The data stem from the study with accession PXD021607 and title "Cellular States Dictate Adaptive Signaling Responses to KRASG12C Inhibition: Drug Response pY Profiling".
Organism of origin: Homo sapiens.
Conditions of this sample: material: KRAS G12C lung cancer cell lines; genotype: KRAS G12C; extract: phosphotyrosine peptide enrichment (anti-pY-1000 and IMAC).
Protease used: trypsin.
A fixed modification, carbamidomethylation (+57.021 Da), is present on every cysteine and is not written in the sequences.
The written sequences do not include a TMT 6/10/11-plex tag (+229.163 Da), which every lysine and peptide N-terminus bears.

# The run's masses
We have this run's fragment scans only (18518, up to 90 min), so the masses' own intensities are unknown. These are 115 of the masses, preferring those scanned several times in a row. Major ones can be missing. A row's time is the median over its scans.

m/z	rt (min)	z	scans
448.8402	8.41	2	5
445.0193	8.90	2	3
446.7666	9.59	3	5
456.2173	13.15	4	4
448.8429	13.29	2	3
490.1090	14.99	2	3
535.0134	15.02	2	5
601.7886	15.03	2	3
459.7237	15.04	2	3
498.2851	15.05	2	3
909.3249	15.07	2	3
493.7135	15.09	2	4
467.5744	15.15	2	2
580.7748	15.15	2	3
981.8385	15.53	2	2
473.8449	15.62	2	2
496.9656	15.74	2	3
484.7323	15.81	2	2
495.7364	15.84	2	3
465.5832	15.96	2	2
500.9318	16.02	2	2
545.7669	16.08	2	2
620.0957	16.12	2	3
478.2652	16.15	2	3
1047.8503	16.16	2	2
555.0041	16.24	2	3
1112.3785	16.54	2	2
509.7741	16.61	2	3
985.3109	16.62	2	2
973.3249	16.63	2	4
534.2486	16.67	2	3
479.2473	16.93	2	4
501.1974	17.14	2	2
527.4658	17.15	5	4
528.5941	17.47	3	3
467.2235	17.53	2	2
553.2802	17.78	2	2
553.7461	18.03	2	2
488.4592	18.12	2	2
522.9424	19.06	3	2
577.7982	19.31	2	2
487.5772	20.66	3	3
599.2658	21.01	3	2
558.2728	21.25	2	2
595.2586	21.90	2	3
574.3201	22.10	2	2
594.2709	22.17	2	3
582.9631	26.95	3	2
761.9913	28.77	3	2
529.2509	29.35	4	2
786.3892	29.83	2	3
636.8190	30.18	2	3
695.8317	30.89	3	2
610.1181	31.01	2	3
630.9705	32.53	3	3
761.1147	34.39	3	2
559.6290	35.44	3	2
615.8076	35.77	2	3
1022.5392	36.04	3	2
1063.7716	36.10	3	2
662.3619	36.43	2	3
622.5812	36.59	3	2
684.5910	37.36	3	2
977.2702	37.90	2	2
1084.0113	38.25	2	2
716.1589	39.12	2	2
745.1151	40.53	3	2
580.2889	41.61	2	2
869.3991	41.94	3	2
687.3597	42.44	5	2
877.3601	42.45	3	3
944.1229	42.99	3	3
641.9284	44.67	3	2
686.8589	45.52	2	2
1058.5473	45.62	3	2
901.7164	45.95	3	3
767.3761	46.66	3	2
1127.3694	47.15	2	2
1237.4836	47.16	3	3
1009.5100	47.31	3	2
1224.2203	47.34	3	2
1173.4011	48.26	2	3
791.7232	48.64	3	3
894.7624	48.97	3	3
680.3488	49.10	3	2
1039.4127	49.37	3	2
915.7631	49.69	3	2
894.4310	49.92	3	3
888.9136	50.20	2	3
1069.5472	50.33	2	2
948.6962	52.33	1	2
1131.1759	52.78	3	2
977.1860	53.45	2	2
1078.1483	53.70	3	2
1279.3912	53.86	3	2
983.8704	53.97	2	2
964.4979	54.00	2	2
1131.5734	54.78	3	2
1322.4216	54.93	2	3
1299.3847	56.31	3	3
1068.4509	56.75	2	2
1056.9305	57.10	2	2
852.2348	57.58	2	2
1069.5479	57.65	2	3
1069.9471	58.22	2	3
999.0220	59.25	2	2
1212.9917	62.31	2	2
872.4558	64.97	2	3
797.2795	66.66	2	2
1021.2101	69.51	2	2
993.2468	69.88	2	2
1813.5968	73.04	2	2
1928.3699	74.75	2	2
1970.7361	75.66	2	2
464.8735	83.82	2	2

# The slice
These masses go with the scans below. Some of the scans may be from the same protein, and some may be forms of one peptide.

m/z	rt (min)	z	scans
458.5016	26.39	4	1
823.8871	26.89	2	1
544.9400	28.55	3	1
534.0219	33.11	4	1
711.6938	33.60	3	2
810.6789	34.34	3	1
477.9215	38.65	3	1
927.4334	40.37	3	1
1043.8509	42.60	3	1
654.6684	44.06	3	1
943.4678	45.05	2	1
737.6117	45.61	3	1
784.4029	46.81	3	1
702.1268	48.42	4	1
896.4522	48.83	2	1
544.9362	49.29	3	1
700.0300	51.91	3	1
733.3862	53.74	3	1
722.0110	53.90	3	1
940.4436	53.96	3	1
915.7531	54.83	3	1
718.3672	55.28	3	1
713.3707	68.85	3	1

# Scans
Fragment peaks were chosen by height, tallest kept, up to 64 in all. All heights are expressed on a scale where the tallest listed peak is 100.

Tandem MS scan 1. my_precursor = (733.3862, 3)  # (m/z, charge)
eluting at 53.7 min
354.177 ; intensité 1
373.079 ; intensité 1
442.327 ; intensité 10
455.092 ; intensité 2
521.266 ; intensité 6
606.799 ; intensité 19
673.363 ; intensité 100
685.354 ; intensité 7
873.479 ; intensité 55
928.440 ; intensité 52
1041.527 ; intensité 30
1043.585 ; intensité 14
Candidate sequences: {"LVY[Phospho]ENINGLSIPSASGVR": 0.90}
Explained peaks: y_7 at 673.363, y_9 at 873.479, b_5 at 928.440, b_6 at 1041.527, y_11 at 1043.585, b_2 at 442.327, b_3 at 685.354, int. Y[Phospho]E at 373.079

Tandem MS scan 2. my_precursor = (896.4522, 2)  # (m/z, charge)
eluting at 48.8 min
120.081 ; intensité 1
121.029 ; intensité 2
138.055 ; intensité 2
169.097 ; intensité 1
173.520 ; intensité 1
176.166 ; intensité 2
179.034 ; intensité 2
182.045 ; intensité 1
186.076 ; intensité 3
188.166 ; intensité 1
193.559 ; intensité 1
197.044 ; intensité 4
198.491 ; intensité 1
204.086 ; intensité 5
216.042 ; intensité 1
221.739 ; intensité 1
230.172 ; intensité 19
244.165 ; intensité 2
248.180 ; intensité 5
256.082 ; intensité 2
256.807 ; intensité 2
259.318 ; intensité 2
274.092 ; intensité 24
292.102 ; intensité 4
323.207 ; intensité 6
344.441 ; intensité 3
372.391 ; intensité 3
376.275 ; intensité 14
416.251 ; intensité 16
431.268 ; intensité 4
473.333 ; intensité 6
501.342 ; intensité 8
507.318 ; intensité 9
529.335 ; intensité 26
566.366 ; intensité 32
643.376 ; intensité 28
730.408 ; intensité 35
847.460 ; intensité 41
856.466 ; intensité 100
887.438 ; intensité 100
Candidate sequences: {"WLNSPNTY[Phospho]MK": 0.45, "WLNSPNT[Phospho]YMK": 0.20}
Explained peaks for the leading candidate: prec-18^2 at 887.438, prec-98^2 at 847.460, b_4 at 730.408, b_3 at 643.376, b_2 at 529.335, intact tag at 230.172, b_1 at 416.251, y_1 at 376.275, y_2 at 507.318, a_2 at 501.342, immonium Y(ph) at 216.042

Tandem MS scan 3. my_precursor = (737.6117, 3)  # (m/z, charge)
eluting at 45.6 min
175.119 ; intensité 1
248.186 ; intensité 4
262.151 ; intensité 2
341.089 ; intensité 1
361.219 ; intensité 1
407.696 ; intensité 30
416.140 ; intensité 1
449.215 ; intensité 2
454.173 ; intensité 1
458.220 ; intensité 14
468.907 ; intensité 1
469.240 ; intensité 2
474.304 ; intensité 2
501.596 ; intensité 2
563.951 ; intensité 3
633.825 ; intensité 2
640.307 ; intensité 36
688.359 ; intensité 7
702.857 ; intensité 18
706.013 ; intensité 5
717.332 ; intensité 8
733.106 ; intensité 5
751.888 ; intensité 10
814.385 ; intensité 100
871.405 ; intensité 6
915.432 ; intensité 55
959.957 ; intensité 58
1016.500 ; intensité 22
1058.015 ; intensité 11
Candidate sequences: {"T[Phospho]AGT[Phospho]S[Phospho]FMMTPY[Phospho]VVTR": 0.35, "T[Phospho]AGTS[Phospho]FMMT[Phospho]PY[Phospho]VVTR": 0.05, "TAGT[Phospho]S[Phospho]FMMT[Phospho]PY[Phospho]VVTR": 0.05, "T[Phospho]AGT[Phospho]SFMMT[Phospho]PY[Phospho]VVTR": 0.05}
Explained peaks for the leading candidate: y_6 at 814.385, y_7 at 915.432, y_6^2 at 407.696, y_7^2 at 458.220, y_5 at 717.332, y_4 at 474.304, y_7-18^2 at 449.215, int. PY[Phospho] at 341.089, y_1 at 175.119

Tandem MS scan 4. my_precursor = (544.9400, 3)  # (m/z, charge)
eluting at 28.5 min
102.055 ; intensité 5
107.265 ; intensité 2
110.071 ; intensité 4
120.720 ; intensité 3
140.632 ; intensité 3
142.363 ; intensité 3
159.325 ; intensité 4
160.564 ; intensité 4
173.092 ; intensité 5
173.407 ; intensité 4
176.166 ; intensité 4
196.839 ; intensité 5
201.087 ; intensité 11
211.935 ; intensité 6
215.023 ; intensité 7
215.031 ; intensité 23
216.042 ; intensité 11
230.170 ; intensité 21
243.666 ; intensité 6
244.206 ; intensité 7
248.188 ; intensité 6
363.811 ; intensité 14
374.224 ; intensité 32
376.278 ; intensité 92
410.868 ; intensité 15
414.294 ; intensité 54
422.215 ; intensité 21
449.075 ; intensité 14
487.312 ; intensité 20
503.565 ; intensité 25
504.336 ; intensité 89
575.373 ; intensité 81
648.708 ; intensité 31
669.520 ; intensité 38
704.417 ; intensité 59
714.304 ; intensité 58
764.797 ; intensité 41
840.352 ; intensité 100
Candidate sequences: {"GSPY[Phospho]GSAEAQK": 0.99}
Explained peaks: b_6-18 at 840.352, y_1 at 376.278, y_2 at 504.336, y_3 at 575.373, y_4 at 704.417, b_4 at 714.304, b_2 at 374.224, intact tag at 230.170, y_2-17 at 487.312, immonium Y(ph) at 216.042, int. AE at 201.087, int. AE-28 at 173.092, immonium E at 102.055

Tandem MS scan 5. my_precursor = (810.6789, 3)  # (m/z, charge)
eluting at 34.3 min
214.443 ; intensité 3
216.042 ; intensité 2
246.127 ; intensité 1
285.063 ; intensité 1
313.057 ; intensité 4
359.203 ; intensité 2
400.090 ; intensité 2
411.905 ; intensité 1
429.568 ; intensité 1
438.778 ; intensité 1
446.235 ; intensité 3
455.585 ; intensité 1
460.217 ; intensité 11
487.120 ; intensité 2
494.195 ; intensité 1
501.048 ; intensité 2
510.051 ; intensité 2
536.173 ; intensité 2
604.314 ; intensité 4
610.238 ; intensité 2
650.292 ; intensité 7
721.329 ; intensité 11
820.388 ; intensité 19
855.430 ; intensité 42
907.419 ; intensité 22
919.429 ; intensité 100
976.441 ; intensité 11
Candidate sequences: {"TASDTDSSY[Phospho]CIPTAGM[Oxidation]SPSR selected as M+1": 0.70, "TASDTDSS[Phospho]YCIPTAGM[Oxidation]SPSR selected as M+1": 0.15}
Explained peaks for the leading candidate: y_9 at 919.429, y_9-64 at 855.430, b_7 at 907.419, b_6 at 820.388, y_7 at 721.329, b_8-18 at 976.441, y_9^2 at 460.217, y_6 at 650.292, b_4 at 604.314, y_4 at 446.235, immonium Y(ph) at 216.042, y_3 at 359.203

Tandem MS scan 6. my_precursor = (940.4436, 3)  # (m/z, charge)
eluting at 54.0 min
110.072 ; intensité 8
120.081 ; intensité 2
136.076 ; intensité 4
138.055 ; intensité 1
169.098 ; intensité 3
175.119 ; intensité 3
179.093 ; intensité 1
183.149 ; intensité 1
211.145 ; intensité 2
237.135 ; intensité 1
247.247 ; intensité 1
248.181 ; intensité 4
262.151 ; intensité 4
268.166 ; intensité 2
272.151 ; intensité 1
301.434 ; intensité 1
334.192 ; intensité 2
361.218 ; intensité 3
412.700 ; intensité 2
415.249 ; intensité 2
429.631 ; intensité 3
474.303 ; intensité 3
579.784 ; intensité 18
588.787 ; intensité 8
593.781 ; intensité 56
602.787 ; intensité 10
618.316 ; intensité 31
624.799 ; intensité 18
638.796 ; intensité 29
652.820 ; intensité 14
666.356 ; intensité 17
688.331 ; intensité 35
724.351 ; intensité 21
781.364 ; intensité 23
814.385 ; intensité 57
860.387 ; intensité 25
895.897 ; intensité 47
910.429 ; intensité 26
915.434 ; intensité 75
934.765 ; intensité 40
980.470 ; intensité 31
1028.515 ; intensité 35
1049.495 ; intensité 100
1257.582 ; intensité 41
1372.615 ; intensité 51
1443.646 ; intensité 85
Candidate sequences: {"LSVM[Oxidation]EEDQACAMESRRFEETR": 0.20, "LLACPSVCRCDRNFVYCNER selected as M+1": 0.15, "LLACPSVCRCDRN[Deamidated]FVYCNER": 0.15, "LLACPSVCRCDRNFVYCN[Deamidated]ER": 0.05}
Explained peaks for the leading candidate: b_7 at 1049.495, prec-17^3 at 934.765, y_1 at 175.119, immonium F at 120.081

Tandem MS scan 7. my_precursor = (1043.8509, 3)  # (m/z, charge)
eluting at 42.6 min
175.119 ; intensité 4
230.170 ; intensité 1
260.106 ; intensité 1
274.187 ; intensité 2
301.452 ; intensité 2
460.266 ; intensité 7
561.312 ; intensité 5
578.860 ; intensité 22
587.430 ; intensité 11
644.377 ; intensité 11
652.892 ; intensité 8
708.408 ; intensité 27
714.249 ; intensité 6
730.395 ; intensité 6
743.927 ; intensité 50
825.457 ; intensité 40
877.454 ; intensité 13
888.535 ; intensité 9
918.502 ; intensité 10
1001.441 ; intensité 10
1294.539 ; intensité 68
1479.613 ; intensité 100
Candidate sequences: {"KPSVSAQMQAYGQSSY[Phospho]STQTWVR selected as M+1": 0.95}
Explained peaks: y_12 at 1479.613, y_10 at 1294.539, b_10^2 at 743.927, b_11^2 at 825.457, b_9^2 at 708.408, b_7^2 at 578.860, y_7 at 877.454, b_1 at 587.430, b_8^2 at 644.377, y_3 at 460.266, y_4 at 561.312, y_1 at 175.119, y_2 at 274.187, int. QM at 260.106, intact tag at 230.170

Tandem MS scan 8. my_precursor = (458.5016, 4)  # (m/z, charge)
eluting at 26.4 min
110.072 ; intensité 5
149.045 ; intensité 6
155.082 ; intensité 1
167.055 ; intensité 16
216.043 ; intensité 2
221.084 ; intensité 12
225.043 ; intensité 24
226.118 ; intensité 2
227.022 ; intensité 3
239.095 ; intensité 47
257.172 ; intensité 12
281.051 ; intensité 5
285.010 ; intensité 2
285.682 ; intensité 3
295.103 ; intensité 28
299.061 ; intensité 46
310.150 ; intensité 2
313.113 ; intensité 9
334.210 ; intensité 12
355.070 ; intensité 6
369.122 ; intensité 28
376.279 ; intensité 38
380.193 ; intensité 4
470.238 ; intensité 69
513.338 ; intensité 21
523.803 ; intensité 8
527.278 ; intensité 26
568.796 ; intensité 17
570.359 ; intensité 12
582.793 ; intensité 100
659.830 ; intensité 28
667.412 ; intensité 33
Candidate sequences: {"GY[Phospho]RVPGPQPGHK": 0.99}
Explained peaks: b_8^2 at 582.793, b_6^2 at 470.238, y_1 at 376.279, y_4 at 667.412, b_10^2 at 659.830, y_2 at 513.338, y_3 at 570.359, y_4^2 at 334.210, y_2^2 at 257.172, y_8^2 at 523.803, immonium H at 110.072, int. PGPQ at 380.193, y_3^2 at 285.682, immonium Y(ph) at 216.043, int. PQ at 226.118, int. PG at 155.082

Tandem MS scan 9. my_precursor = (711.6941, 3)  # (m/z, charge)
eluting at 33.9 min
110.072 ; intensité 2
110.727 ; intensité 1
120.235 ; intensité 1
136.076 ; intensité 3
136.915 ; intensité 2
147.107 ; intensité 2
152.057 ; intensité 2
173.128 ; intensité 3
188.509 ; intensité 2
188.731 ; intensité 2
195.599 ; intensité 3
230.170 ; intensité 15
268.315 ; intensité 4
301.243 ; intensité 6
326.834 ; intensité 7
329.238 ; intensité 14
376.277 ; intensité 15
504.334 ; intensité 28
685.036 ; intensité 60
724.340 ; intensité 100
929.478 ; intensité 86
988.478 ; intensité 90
Candidate sequences: {"VIEDNEY[Phospho]TAREGAK": 0.75, "VIEDNEYT[Phospho]AREGAK": 0.10}
Explained peaks for the leading candidate: y_10^2 at 724.340, b_6 at 929.478, y_3 at 504.334, y_1 at 376.277, intact tag at 230.170, b_1 at 329.238, a_1 at 301.243, immonium Y at 136.076

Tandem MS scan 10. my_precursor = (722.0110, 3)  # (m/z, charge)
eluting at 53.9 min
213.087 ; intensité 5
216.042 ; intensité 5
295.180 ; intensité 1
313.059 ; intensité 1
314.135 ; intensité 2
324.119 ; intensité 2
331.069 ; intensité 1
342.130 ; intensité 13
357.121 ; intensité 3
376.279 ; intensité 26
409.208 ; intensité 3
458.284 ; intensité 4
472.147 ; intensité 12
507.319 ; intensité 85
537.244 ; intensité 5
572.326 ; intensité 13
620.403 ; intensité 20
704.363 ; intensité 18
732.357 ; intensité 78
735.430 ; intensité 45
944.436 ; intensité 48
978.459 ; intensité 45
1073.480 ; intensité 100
Candidate sequences: {"VENCPDELY[Phospho]DIMK": 0.99}
Explained peaks: b_7 at 1073.480, y_2 at 507.319, b_4 at 732.357, b_6 at 944.436, y_5 at 978.459, y_4 at 735.430, y_1 at 376.279, y_3 at 620.403, a_4 at 704.363, int. PDE at 342.130, b_3 at 572.326, int. LY[Phospho]D at 472.147, immonium Y(ph) at 216.042, int. PD at 213.087, b_2 at 458.284, int. LY[Phospho] at 357.121, int. PDE-18 at 324.119

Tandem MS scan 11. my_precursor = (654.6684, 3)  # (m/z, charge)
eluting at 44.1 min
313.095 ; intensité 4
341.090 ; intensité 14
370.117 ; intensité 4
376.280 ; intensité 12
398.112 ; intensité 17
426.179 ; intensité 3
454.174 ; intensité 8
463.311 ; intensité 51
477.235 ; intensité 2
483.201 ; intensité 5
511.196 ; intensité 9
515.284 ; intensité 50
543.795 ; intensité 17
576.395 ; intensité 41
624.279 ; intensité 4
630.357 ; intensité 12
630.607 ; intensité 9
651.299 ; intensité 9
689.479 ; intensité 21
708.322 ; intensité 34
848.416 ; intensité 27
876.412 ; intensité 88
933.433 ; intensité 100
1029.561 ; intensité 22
Candidate sequences: {"SCSSGPAGPY[Phospho]LLSK": 0.99}
Explained peaks: b_8 at 933.433, b_7 at 876.412, y_2 at 463.311, y_6^2 at 515.284, y_3 at 576.395, b_5 at 708.322, a_7 at 848.416, y_6 at 1029.561, y_4 at 689.479, int. GPY[Phospho] at 398.112, y_7^2 at 543.795, int. PY[Phospho] at 341.090, y_1 at 376.280, b_4 at 651.299, int. GPY[Phospho]L at 511.196, int. PY[Phospho]L at 454.174, int. PY[Phospho]-28 at 313.095, b_2 at 477.235

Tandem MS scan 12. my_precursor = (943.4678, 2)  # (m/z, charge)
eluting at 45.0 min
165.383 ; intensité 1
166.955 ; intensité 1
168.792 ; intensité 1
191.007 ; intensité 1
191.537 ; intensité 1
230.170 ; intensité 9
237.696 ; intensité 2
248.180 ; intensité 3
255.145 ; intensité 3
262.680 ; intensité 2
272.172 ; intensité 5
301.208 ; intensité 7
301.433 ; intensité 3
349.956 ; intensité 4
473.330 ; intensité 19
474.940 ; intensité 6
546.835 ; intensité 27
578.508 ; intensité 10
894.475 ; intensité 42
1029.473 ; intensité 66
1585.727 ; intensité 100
Candidate sequences: {"APSASVDSSLY[Phospho]NLPR": 0.60}
Explained peaks: y_14 at 1585.727, y_8 at 1029.473, prec-98^2 at 894.475, intact tag at 230.170, b_1 at 301.208, y_2 at 272.172, y_2-17 at 255.145

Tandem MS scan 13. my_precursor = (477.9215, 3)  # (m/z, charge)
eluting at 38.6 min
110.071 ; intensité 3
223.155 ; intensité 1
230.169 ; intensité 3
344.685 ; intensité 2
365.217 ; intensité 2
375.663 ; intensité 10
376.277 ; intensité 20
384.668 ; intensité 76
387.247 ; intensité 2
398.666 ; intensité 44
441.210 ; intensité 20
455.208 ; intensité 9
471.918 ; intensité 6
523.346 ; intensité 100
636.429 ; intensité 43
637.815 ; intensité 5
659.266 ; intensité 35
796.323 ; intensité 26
Candidate sequences: {"AY[Phospho]DHLFK": 0.95}
Explained peaks: y_2 at 523.346, b_4^2 at 398.666, y_3 at 636.429, b_3 at 659.266, b_4 at 796.323, y_1 at 376.277, b_5^2 at 455.208, prec-18^3 at 471.918, immonium H at 110.071, intact tag at 230.169, y_4^2 at 387.247

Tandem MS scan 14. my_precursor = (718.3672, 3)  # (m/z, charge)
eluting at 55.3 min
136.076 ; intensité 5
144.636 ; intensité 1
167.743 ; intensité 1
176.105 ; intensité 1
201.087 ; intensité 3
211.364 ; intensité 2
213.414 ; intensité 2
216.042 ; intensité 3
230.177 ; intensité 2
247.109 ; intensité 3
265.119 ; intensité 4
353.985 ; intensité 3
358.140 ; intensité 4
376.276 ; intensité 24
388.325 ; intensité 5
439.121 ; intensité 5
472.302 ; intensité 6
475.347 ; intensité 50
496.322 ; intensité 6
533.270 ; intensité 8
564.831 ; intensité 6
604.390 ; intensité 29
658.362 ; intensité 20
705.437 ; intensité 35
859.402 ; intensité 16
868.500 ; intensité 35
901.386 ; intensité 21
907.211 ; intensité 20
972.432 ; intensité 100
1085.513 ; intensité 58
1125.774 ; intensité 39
Candidate sequences: {"ELGEY[Phospho]ALAEYTEVK": 0.99}
Explained peaks: b_6 at 972.432, b_7 at 1085.513, y_2 at 475.347, y_5 at 868.500, y_4 at 705.437, y_3 at 604.390, y_1 at 376.276, b_5 at 901.386, b_4 at 658.362, b_2 at 472.302, immonium Y at 136.076, int. YT at 265.119, immonium Y(ph) at 216.042, int. YT-18 at 247.109, int. AE at 201.087

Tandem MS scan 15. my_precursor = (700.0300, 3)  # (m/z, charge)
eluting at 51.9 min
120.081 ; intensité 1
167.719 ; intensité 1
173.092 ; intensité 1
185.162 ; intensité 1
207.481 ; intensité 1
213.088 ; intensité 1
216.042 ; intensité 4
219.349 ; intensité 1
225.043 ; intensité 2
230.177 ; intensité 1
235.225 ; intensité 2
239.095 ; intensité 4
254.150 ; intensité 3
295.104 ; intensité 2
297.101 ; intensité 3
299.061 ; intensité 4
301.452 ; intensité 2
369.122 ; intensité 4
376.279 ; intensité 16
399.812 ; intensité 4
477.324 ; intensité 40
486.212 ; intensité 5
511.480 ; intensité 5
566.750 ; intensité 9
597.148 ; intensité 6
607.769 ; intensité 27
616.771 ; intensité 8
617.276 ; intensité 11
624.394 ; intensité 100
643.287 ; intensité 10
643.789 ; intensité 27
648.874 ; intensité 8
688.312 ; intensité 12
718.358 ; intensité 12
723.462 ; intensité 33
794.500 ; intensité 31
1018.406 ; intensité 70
Candidate sequences: {"ANSTDY[Phospho]GLTAAVFTK selected as M+1": 0.95}
Explained peaks: y_3 at 624.394, b_7 at 1018.406, y_2 at 477.324, y_4 at 723.462, y_5 at 794.500, y_1 at 376.279, b_5 at 718.358, immonium Y(ph) at 216.042, int. TA at 173.092, immonium F at 120.081

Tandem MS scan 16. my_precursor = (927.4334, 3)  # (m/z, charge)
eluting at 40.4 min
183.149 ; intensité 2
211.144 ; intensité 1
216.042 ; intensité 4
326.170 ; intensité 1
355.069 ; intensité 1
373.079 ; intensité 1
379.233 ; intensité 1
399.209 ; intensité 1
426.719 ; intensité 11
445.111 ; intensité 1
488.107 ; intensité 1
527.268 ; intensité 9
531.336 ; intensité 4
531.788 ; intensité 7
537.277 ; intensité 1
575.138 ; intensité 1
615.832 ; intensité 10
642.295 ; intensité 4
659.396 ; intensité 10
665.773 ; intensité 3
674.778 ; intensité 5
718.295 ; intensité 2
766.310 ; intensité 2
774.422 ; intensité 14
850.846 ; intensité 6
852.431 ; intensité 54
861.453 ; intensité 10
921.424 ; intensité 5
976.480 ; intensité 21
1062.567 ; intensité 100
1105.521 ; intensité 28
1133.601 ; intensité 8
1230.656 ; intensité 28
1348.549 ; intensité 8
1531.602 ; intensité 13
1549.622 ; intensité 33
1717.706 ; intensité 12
Candidate sequences: {"STLQDSDEY[Phospho]SNPAPLPLDQHSR selected as M+1": 0.99}
Explained peaks: y_9 at 1062.567, y_7 at 852.431, b_11 at 1549.622, b_8 at 1105.521, y_11 at 1230.656, b_7 at 976.480, b_5 at 774.422, b_11-18 at 1531.602, b_13 at 1717.706, y_7^2 at 426.719, b_4 at 659.396, b_6 at 861.453, y_11^2 at 615.832, y_4 at 527.268, y_10 at 1133.601, b_9 at 1348.549, y_9^2 at 531.788, prec-17^3 at 921.424, b_3 at 531.336, immonium Y(ph) at 216.042, y_5 at 642.295, int. PL-28 at 183.149, int. EY[Phospho] at 373.079, int. Y[Phospho]SN at 445.111, int. PL at 211.144, int. DEY[Phospho] at 488.107, int. PLD at 326.170, int. SDEY[Phospho] at 575.138, int. PAPL at 379.233, y_3 at 399.209, int. EY[Phospho]-18 at 355.069

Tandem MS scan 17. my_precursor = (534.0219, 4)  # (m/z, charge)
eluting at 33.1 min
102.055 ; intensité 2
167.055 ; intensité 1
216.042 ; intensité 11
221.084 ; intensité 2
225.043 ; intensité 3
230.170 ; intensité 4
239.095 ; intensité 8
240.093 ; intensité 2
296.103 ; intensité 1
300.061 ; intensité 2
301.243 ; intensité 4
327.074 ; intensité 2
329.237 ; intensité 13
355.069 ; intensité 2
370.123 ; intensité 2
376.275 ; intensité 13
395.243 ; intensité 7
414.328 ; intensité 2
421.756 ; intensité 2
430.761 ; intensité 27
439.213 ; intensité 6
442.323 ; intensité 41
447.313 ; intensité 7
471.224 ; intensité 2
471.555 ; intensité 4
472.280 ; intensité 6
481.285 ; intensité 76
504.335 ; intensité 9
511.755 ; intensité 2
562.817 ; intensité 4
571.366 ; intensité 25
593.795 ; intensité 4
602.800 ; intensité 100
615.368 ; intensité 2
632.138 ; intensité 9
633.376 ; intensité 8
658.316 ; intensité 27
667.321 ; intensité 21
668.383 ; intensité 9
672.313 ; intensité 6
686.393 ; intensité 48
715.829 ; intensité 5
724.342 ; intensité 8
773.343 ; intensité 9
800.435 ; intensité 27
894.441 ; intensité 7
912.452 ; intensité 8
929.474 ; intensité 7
Candidate sequences: {"VIEDNEY[Phospho]TAREGAK": 0.90, "VIEDNEYT[Phospho]AREGAK": 0.10}
Explained peaks for the leading candidate: y_8^2 at 602.800, y_7^2 at 481.285, b_4 at 686.393, b_2 at 442.323, y_6^2 at 430.761, y_9-18^2 at 658.316, b_5 at 800.435, b_3 at 571.366, y_9^2 at 667.321, b_1 at 329.237, y_1 at 376.275, immonium Y(ph) at 216.042, y_3 at 504.335, b_4-18 at 668.383, y_11-17^2 at 773.343, b_6-17 at 912.452, y_10^2 at 724.342, y_4 at 633.376, y_2 at 447.313, y_5^2 at 395.243, b_6 at 929.474, y_7-18^2 at 472.280, y_10-17^2 at 715.829, y_8-18^2 at 593.795, intact tag at 230.170, a_1 at 301.243, y_6-18^2 at 421.756, y_4-18 at 615.368, immonium E at 102.055, a_2 at 414.328

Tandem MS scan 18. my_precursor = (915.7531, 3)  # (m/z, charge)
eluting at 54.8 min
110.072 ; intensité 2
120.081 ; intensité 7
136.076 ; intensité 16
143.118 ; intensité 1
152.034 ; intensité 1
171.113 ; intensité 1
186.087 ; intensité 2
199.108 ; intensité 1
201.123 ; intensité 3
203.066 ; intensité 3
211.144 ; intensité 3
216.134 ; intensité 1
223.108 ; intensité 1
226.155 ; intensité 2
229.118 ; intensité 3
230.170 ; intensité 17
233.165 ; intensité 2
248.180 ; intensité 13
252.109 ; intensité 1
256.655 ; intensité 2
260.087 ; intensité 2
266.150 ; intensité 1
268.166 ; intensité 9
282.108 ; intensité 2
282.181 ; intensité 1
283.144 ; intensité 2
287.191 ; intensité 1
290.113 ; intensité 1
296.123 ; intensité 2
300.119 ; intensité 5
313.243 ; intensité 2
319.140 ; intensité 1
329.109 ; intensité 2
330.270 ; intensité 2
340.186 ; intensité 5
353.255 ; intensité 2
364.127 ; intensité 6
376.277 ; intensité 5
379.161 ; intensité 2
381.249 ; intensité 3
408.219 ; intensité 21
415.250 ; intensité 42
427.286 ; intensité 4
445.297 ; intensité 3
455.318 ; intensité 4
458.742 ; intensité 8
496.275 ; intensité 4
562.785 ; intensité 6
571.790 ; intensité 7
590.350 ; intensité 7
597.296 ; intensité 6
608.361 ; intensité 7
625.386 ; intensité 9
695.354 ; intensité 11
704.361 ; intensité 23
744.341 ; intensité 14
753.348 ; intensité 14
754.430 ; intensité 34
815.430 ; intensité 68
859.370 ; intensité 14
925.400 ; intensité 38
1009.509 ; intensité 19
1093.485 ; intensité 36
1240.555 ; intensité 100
Candidate sequences: {"ESMCSTPAFPVS[Phospho]PETPY[Phospho]VK": 0.75, "ESMCSTPAFPVSPET[Phospho]PY[Phospho]VK": 0.15}
Explained peaks for the leading candidate: b_9 at 1240.555, y_4 at 815.430, b_6 at 925.400, b_8 at 1093.485, y_10-98^2 at 704.361, y_4^2 at 408.219, intact tag at 230.170, immonium Y at 136.076, y_10-18^2 at 744.341, y_10^2 at 753.348, y_5^2 at 458.742, immonium F at 120.081, y_7^2 at 571.790, y_7-18^2 at 562.785, int. PVS[Phospho] at 364.127, y_1 at 376.277, int. TP-28 at 171.113, int. TP at 199.108

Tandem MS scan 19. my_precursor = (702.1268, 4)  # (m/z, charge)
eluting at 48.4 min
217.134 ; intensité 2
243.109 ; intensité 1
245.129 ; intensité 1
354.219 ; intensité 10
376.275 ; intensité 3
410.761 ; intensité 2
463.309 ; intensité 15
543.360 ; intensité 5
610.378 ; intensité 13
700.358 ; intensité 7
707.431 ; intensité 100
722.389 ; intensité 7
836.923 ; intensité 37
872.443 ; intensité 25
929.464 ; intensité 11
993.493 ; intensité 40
Candidate sequences: {"KLSLGQY[Phospho]DNDAGGQLPFSK": 0.99}
Explained peaks: y_4 at 707.431, b_14^2 at 993.493, b_10^2 at 836.923, b_11^2 at 872.443, y_2 at 463.309, y_3 at 610.378, b_13^2 at 929.464, y_4^2 at 354.219, b_8^2 at 722.389, b_6^2 at 543.360, y_1 at 376.275, y_5^2 at 410.761, int. PF-28 at 217.134, int. GGQ at 243.109, int. PF at 245.129

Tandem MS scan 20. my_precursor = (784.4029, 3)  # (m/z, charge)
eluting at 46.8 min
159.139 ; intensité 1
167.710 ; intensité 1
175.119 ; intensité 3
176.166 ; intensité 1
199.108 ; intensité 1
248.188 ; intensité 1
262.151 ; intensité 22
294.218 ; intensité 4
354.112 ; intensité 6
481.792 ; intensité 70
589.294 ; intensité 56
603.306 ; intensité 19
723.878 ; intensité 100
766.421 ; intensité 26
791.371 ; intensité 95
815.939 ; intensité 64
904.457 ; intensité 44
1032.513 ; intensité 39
Candidate sequences: {"KYPDY[Phospho]IQIAMPTESR selected as M+1": 0.95}
Explained peaks: b_7^2 at 723.878, y_7 at 791.371, b_4^2 at 481.792, b_9^2 at 815.939, y_5 at 589.294, y_8 at 904.457, y_9 at 1032.513, y_2 at 262.151, b_5^2 at 603.306, b_1^2 at 294.218, y_1 at 175.119, int. PT at 199.108

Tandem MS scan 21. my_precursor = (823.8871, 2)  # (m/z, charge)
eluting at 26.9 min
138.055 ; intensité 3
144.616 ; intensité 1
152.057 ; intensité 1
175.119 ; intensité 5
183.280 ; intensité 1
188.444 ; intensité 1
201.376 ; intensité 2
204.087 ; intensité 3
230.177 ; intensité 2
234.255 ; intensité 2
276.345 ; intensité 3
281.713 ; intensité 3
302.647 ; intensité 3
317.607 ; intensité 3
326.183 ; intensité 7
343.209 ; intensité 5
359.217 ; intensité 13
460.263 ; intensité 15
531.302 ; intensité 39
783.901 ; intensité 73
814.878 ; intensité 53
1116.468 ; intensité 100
Candidate sequences: {"ETAPTSAY[Phospho]SSPAR": 0.80}
Explained peaks: y_10 at 1116.468, prec-18^2 at 814.878, b_3 at 531.302, b_2 at 460.263, b_1 at 359.217, y_3-17 at 326.183, y_3 at 343.209, y_1 at 175.119

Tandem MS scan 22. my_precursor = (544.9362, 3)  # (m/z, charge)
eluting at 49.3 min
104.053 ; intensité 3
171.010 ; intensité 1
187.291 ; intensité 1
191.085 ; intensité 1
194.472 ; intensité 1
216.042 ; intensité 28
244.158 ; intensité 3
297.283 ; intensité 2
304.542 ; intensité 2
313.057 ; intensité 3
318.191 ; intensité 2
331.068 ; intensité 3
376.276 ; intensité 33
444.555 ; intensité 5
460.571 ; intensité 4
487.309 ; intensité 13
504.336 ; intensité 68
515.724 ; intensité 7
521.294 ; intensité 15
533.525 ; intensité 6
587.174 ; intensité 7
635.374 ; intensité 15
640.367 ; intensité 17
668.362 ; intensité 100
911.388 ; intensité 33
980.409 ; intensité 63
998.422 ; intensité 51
Candidate sequences: {"FSGFY[Phospho]SMQK": 0.99}
Explained peaks: b_4 at 668.362, y_2 at 504.336, b_6-18 at 980.409, b_6 at 998.422, y_1 at 376.276, b_5 at 911.388, immonium Y(ph) at 216.042, a_4 at 640.367, y_3 at 635.374, b_3 at 521.294, y_2-17 at 487.309, int. Y[Phospho]S at 331.068, int. Y[Phospho]S-18 at 313.057, immonium M at 104.053, y_2-17^2 at 244.158, y_3^2 at 318.191

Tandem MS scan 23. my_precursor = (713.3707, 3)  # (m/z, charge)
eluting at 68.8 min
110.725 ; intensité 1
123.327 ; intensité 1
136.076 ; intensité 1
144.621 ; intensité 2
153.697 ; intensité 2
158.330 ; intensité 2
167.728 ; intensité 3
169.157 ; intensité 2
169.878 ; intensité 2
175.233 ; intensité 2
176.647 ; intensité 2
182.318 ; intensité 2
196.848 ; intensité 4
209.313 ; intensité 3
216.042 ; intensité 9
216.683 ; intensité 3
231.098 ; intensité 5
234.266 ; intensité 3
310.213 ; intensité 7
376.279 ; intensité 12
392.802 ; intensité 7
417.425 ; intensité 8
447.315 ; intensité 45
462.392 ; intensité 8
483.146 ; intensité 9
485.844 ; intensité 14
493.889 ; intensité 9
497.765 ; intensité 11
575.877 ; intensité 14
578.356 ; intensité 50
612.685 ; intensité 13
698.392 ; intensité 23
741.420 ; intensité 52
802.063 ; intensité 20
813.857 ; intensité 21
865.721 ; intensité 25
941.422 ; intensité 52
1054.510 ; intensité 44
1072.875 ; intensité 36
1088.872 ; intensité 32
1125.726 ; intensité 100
Candidate sequences: {"EEPIY[Phospho]IITEYMAK": 0.99}
Explained peaks: b_5 at 941.422, y_4 at 741.420, y_3 at 578.356, y_2 at 447.315, b_6 at 1054.510, b_4 at 698.392, y_1 at 376.279, immonium Y(ph) at 216.042, int. TE at 231.098, immonium Y at 136.076

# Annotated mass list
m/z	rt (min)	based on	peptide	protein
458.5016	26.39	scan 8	GY[Phospho]RVPGPQPGHK	DCBLD1
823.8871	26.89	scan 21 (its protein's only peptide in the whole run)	ETAPTSAY[Phospho]SSPAR (uncertain)	HSPA12A, if the peptide is right (rests on one peptide)
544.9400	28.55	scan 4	GSPY[Phospho]GSAEAQK	DCBLD1
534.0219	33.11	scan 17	VIEDNEY[Phospho]TAREGAK (site uncertain)	LYN (or a close relative)
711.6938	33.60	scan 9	VIEDNEY[Phospho]TAREGAK (site uncertain)	LYN (or a close relative)
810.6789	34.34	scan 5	TASDTDSSY[Phospho]CIPTAGM[Oxidation]SPSR selected as M+1 (site uncertain)	GAB1
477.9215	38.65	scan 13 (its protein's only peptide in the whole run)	AY[Phospho]DHLFK	RAB13 (rests on one peptide)
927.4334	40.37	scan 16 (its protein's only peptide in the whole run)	STLQDSDEY[Phospho]SNPAPLPLDQHSR selected as M+1	LPXN (rests on one peptide)
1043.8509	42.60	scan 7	KPSVSAQMQAYGQSSY[Phospho]STQTWVR selected as M+1	TNS3
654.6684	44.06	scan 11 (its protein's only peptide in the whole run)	SCSSGPAGPY[Phospho]LLSK	PLEKHN1 (rests on one peptide)
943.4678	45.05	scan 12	APSASVDSSLY[Phospho]NLPR (uncertain)	GAB1, if the peptide is right
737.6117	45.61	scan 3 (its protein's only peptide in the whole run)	T[Phospho]AGT[Phospho]S[Phospho]FMMTPY[Phospho]VVTR (only a guess)	MAPK8 (or a close relative), if the peptide is right (rests on one peptide)
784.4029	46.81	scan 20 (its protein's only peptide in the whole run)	KYPDY[Phospho]IQIAMPTESR selected as M+1	SGMS2 (rests on one peptide)
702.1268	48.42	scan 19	KLSLGQY[Phospho]DNDAGGQLPFSK	TNS3
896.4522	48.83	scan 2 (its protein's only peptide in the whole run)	WLNSPNTY[Phospho]MK (only a guess)	ADD3, if the peptide is right (rests on one peptide)
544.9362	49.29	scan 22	FSGFY[Phospho]SMQK	CRIM1
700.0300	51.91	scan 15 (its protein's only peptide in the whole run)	ANSTDY[Phospho]GLTAAVFTK selected as M+1	ALDH1A3 (rests on one peptide)
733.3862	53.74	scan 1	LVY[Phospho]ENINGLSIPSASGVR	FRS2
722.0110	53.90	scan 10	VENCPDELY[Phospho]DIMK	LYN
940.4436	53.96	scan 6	LSVM[Oxidation]EEDQACAMESRRFEETR (only a guess)	-
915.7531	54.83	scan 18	ESMCSTPAFPVS[Phospho]PETPY[Phospho]VK (site uncertain)	TNS3
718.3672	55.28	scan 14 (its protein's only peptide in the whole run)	ELGEY[Phospho]ALAEYTEVK	ALDH1A3 (rests on one peptide)
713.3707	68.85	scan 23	EEPIY[Phospho]IITEYMAK	LYN

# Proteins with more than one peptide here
- Scans 4 and 8: 2 peptides of Discoidin, CUB and LCCL domain-containing protein 1 (DCBLD1, Q8N8Z6). These scans cover residues 487-497 and 620-631 of its 715 residues.
- Scans 7, 18 and 19: 3 peptides of Tensin-3 (TNS3, Q68CZ2). These scans cover residues 569-591, 774-792 and 839-857 of its 1445 residues.
- Scans 9, 10, 17 and 23: 3 peptides of Tyrosine-protein kinase Lyn (LYN, P07948). These scans cover residues 312-324, 391-404 and 465-477 of its 512 residues. 1 of the peptides could also come from a close relative.
- Scans 14 and 15: 2 peptides of Retinaldehyde dehydrogenase 3 (ALDH1A3, P47895). These scans cover residues 432-446 and 488-501 of its 512 residues.